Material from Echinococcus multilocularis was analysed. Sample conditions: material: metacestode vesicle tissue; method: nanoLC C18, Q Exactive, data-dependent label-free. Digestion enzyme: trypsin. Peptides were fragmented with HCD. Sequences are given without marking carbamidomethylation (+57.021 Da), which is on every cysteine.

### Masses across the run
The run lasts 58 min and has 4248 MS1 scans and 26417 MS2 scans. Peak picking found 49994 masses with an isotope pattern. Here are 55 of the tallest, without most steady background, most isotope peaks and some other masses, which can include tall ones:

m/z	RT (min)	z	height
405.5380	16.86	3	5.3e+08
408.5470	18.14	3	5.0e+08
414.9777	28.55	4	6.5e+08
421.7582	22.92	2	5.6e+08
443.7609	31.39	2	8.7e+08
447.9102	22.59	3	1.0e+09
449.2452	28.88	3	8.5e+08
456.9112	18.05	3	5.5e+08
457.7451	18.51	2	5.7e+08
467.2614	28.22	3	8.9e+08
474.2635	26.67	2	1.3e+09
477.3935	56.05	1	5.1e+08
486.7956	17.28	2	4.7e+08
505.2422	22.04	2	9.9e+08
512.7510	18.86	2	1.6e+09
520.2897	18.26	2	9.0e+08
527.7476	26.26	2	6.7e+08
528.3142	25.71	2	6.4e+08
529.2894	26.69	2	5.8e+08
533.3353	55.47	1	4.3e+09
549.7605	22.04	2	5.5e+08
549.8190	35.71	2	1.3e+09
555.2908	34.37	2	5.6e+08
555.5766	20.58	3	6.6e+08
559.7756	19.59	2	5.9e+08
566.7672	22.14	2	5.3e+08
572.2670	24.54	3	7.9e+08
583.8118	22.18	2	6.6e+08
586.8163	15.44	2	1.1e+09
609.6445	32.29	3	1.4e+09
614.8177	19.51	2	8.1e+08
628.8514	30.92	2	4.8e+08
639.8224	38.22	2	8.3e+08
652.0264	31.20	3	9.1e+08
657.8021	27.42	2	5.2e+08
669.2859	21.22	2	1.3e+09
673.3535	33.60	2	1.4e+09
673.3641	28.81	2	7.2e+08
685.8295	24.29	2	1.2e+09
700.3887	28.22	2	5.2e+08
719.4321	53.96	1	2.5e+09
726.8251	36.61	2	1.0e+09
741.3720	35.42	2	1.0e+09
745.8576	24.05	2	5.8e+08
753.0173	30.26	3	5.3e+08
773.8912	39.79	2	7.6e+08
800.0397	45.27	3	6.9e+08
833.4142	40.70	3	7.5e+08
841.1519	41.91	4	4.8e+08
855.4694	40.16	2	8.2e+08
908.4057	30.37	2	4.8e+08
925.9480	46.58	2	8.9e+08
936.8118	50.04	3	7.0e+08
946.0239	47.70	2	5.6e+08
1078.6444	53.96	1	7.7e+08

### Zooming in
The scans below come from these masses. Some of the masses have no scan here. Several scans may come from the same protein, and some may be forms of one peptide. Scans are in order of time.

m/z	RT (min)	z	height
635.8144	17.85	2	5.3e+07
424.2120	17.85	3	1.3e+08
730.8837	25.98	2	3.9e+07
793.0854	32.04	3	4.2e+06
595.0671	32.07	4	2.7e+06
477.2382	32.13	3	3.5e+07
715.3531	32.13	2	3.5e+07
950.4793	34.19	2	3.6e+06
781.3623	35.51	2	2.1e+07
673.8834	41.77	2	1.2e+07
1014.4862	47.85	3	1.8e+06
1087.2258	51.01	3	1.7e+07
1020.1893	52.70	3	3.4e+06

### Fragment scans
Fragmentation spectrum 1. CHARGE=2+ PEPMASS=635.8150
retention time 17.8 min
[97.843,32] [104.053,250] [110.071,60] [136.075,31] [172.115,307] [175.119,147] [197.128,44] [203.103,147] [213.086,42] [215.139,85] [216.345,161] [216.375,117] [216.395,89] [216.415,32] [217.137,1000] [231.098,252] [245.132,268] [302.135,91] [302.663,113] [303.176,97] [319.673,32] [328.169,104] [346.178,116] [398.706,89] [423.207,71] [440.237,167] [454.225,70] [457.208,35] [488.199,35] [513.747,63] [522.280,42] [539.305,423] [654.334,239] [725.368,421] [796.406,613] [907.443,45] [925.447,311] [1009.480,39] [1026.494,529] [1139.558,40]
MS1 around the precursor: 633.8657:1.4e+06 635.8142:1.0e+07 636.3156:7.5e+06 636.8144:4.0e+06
Interpretation: MLTEAADVHQR (confidence 99%)
Source protein: Endophilin B1 (EmuJ_000550800, A0A068Y7A4)
Interpreted peaks: 104.053: imm. M; 110.071: imm. H; 175.119: y1; 197.128: int LT-H2O; 203.103: int TE-CO; 213.086: int TE-H2O; 215.139: int LT; 217.137: a2; 231.098: int TE; 245.132: b2; 302.135: int TEA; 303.176: y2; 328.169: b3-H2O; 346.178: b3; 398.706: y7^2; 423.207: y3-NH3; 440.237: y3; 454.225: y8-H2O^2; 457.208: b4-H2O; 513.747: y9^2; 522.280: y4-NH3; 539.305: y4; 654.334: y5; 725.368: y6; 796.406: y7; 907.443: y8-H2O; 925.447: y8; 1026.494: y9

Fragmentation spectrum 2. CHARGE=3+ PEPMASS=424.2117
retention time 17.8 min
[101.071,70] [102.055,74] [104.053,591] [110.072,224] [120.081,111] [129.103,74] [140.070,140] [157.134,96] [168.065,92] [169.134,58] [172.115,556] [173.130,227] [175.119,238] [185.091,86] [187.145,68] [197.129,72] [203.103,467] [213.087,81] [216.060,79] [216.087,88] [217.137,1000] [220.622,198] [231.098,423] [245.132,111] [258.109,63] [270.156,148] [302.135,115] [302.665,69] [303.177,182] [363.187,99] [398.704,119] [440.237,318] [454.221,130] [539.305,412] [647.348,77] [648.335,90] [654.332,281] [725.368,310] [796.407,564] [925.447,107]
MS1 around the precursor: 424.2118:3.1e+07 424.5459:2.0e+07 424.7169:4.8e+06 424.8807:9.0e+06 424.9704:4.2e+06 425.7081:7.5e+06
The same neutral mass as scan 1, in a different charge state and at about the same time. The peaks in common include scan 1's y2, y3, y4, y5, y6, y7, y7^2 and y8.
Interpretation: MLTEAADVHQR (confidence 99%)
Source protein: Endophilin B1 (EmuJ_000550800, A0A068Y7A4)
Interpreted peaks: 101.071: imm. Q; 102.055: imm. E; 104.053: imm. M; 110.072: imm. H; 175.119: y1; 203.103: int TE-CO; 213.087: int TE-H2O; 217.137: a2; 220.622: y3^2; 231.098: int TE; 245.132: b2; 258.109: int AAD; 270.156: y4^2; 302.135: int TEA; 303.177: y2; 363.187: y6^2; 398.704: y7^2; 440.237: y3; 454.221: y8-H2O^2; 539.305: y4; 654.332: y5; 725.368: y6; 796.407: y7; 925.447: y8

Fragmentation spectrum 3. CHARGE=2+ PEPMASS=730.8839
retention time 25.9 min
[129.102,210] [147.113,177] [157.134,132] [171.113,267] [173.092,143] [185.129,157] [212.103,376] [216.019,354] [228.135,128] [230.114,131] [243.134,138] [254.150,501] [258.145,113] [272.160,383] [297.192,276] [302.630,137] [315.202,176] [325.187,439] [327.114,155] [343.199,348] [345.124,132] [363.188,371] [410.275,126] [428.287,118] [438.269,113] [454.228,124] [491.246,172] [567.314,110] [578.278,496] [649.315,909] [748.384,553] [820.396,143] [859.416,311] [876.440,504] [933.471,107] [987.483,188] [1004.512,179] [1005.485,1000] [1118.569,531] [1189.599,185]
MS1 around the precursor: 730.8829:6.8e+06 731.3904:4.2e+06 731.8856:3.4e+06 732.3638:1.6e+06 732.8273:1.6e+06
Interpretation: LGTALEQVASQSEK (confidence 99%)
Source protein: Endophilin B1 (EmuJ_000550800, A0A068Y7A4)
Interpreted peaks: 129.102: y1-H2O; 147.113: y1; 157.134: int AL-CO; 171.113: b2; 173.092: int TA; 185.129: int AL; 212.103: int GTA-H2O; 228.135: int QV; 230.114: int GTA; 243.134: int LE; 254.150: b3-H2O; 258.145: y2-H2O; 272.160: b3; 315.202: a4; 325.187: b4-H2O; 343.199: b4; 363.188: y3; 438.269: b5-H2O; 491.246: y4; 567.314: b6-H2O; 578.278: y5; 649.315: y6; 748.384: y7; 859.416: y8-NH3; 876.440: y8; 987.483: y9-H2O; 1005.485: y9; 1118.569: y10; 1189.599: y11

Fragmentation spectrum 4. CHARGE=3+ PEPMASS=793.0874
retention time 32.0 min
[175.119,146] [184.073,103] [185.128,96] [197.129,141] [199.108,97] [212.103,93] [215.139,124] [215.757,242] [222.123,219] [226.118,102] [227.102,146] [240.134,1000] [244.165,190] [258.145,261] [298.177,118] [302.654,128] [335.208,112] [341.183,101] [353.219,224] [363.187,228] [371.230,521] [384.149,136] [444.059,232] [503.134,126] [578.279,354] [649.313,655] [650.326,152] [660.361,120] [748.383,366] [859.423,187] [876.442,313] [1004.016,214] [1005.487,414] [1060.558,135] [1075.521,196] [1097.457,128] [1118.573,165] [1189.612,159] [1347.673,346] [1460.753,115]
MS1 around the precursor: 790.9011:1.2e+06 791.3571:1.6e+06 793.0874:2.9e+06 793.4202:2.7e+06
Compared with scan 3, this peptide measures about 916.49 Da heavier. The peaks in common include that scan's y3, y5, y6, y7, y8, y9, y10 and y11.
Interpretation: EKITTTDKLGTALEQVASQSEK (confidence 99%)
Source protein: Endophilin B1 (EmuJ_000550800, A0A068Y7A4)
Interpreted peaks: 185.128: int AL; 197.129: int IT-H2O; 215.139: int IT; 240.134: b2-H2O; 258.145: b2; 353.219: b3-H2O; 363.187: y3; 371.230: b3; 578.279: y5; 649.313: y6; 748.383: y7; 859.423: y8-NH3; 876.442: y8; 1004.016: y19^2; 1005.487: y9; 1060.558: y20^2; 1118.573: y10; 1189.612: y11; 1347.673: y13; 1460.753: y14

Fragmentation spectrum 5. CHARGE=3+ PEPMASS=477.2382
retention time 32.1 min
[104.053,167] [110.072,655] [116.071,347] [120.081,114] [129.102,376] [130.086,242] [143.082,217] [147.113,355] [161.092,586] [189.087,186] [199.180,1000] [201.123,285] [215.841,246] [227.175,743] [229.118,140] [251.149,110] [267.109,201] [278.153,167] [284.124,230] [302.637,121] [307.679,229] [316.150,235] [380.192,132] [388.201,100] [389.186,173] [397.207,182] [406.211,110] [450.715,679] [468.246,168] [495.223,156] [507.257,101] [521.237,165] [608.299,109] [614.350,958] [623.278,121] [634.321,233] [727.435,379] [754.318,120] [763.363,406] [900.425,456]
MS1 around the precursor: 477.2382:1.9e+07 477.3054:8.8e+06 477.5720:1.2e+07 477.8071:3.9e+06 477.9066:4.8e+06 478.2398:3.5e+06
Interpretation: TSDLIHEIDQMK (confidence 99%)
Source protein: Endophilin B1 (EmuJ_000550800, A0A068Y7A4)
Interpreted peaks: 104.053: imm. M; 110.072: imm. H; 129.102: y1-H2O; 130.086: y1-NH3; 147.113: y1; 161.092: a2; 189.087: b2; 199.180: int LI-CO; 201.123: int DL-CO; 227.175: int LI; 229.118: int DL; 251.149: int IH; 267.109: int HE; 278.153: y2; 316.150: int SDL; 380.192: int IHE; 388.201: y3-H2O; 389.186: y3-NH3; 406.211: y3; 450.715: y7^2; 495.223: int HEID; 507.257: y8^2; 521.237: y4; 634.321: y5; 763.363: y6; 900.425: y7

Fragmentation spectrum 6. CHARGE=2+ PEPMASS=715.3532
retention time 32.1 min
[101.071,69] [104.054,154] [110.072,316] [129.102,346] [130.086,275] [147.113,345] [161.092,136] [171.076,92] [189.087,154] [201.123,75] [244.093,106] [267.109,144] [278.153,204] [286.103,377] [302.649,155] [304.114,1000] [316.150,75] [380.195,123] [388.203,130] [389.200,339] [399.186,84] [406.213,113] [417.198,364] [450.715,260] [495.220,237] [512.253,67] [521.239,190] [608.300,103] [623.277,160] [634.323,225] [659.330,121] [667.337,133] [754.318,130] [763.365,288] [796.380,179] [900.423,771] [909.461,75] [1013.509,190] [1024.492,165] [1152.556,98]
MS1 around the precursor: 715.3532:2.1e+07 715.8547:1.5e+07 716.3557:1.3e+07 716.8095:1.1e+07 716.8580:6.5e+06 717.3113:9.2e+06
The same neutral mass as scan 5, in a different charge state and at about the same time. Recurring here: that scan's y1, y2, y3, y4, y5, y6, y7 and y7^2.
Interpretation: TSDLIHEIDQMK (confidence 99%)
Source protein: Endophilin B1 (EmuJ_000550800, A0A068Y7A4)
Interpreted peaks: 101.071: imm. Q; 104.054: imm. M; 110.072: imm. H; 129.102: y1-H2O; 130.086: y1-NH3; 147.113: y1; 161.092: a2; 171.076: b2-H2O; 189.087: b2; 244.093: int DQ; 267.109: int HE; 278.153: y2; 286.103: b3-H2O; 304.114: b3; 316.150: int SDL; 380.195: int IHE; 388.203: y3-H2O; 389.200: a4; 399.186: b4-H2O; 406.213: y3; 417.198: b4; 450.715: y7^2; 495.220: int HEID; 521.239: y4; 634.323: y5; 667.337: b6; 763.365: y6; 796.380: b7; 900.423: y7; 909.461: b8; 1013.509: y8; 1024.492: b9; 1152.556: b10

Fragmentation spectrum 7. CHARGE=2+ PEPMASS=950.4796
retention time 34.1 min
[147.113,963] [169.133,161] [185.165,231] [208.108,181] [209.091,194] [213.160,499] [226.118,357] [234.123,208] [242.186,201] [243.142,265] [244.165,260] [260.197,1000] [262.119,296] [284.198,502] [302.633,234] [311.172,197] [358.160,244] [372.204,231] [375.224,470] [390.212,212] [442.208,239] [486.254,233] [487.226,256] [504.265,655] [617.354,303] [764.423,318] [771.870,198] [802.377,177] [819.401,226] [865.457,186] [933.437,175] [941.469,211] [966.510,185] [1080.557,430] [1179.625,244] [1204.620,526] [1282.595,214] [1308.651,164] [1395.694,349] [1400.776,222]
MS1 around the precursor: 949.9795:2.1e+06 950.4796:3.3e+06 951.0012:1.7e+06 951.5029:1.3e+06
Interpretation: KNFNSEVNTTFIEDLK isolated at M+1 (confidence 99%)
Source protein: Endophilin B1 (EmuJ_000550800, A0A068Y7A4)
Interpreted peaks: 147.113: y1; 226.118: b2-NH3; 234.123: int NF-CO; 242.186: y2-H2O; 243.142: b2; 260.197: y2; 262.119: int NF; 358.160: int IED; 372.204: b3-H2O; 375.224: y3; 390.212: b3; 486.254: b4-H2O; 487.226: b4-NH3; 504.265: b4; 617.354: y5; 764.423: y6; 802.377: b7-NH3; 819.401: b7; 865.457: y7; 933.437: b8; 941.469: p-NH3^2; 966.510: y8; 1080.557: y9; 1179.625: y10; 1282.595: b11; 1308.651: y11; 1395.694: b12

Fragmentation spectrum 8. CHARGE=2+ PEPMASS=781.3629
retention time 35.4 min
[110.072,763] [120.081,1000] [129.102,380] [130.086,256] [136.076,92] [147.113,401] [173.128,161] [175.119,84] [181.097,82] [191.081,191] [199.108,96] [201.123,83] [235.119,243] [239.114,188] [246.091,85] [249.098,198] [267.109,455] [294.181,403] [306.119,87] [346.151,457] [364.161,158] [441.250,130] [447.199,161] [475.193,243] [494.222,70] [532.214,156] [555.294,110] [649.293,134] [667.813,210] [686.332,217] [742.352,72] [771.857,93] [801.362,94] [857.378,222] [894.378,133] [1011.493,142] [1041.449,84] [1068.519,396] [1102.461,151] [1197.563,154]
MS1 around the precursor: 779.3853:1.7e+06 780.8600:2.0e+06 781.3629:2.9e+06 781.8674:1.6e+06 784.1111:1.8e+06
Interpretation: no peptide assigned

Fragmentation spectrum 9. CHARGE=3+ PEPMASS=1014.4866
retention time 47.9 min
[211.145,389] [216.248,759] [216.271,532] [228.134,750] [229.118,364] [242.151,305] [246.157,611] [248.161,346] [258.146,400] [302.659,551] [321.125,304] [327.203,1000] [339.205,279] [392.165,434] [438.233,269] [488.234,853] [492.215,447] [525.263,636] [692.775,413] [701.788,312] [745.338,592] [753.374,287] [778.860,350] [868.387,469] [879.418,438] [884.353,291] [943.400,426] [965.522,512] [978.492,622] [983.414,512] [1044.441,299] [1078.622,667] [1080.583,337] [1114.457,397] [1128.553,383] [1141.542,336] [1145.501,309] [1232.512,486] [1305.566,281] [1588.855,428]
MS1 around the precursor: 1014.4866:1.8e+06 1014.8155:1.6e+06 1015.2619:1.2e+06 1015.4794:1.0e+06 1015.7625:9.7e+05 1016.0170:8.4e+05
Interpretation: SSHPIEVEVYSAQEVEEIFDEVSYQK (confidence 90%)
Source protein: Aminopeptidase (EmuJ_000350500, A0A068Y204)
Interpreted peaks: 258.146: y2-NH3; 438.233: y3; 525.263: y4; 753.374: y6; 778.860: b14^2; 879.418: b8; 978.492: b9; 1128.553: y9; 1141.542: b10

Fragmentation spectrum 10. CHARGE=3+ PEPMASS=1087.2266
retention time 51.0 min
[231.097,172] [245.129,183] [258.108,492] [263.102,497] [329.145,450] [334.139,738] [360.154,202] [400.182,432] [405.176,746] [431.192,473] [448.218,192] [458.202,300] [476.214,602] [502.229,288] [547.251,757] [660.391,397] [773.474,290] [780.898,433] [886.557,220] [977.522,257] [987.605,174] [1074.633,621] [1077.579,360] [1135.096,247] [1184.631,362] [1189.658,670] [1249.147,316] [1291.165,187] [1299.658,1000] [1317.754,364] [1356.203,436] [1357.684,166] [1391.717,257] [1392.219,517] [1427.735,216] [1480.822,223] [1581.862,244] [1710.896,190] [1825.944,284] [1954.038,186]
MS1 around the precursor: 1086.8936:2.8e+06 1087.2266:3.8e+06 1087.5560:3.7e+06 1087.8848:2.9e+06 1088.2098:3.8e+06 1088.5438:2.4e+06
Interpretation: unassigned

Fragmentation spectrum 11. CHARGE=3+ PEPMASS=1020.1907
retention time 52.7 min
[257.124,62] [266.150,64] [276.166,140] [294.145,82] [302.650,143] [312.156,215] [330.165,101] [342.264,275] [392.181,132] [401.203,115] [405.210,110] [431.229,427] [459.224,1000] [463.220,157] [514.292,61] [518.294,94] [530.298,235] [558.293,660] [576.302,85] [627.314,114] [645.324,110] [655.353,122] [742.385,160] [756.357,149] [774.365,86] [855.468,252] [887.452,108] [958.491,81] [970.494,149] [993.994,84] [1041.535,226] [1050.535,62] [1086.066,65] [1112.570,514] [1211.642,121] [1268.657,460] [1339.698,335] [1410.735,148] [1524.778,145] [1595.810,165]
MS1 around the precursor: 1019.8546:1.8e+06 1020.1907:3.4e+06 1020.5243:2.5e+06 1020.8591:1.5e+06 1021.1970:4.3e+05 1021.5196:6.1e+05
Interpretation: no confident match

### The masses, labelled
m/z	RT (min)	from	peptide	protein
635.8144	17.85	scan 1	MLTEAADVHQR	Endophilin B1 (A0A068Y7A4)
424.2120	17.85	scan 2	MLTEAADVHQR	Endophilin B1 (A0A068Y7A4)
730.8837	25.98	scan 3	LGTALEQVASQSEK	Endophilin B1 (A0A068Y7A4)
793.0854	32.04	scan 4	EKITTTDKLGTALEQVASQSEK	Endophilin B1 (A0A068Y7A4)
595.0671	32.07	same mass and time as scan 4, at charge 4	EKITTTDKLGTALEQVASQSEK	Endophilin B1 (A0A068Y7A4)
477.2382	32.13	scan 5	TSDLIHEIDQMK	Endophilin B1 (A0A068Y7A4)
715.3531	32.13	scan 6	TSDLIHEIDQMK	Endophilin B1 (A0A068Y7A4)
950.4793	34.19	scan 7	KNFNSEVNTTFIEDLK isolated at M+1	Endophilin B1 (A0A068Y7A4)
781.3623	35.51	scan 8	not assigned	-
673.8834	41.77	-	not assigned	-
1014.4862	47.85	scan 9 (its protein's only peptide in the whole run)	SSHPIEVEVYSAQEVEEIFDEVSYQK	Aminopeptidase (A0A068Y204) (rests on one peptide)
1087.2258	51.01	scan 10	not assigned	-
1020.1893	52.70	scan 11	not assigned	-

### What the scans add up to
- Scans 1, 2, 3, 4, 5, 6 and 7: 5 peptides of Endophilin B1 (EmuJ_000550800, A0A068Y7A4). These scans cover residues 47-58, 89-110, 118-128 and 134-149 of its 252 residues.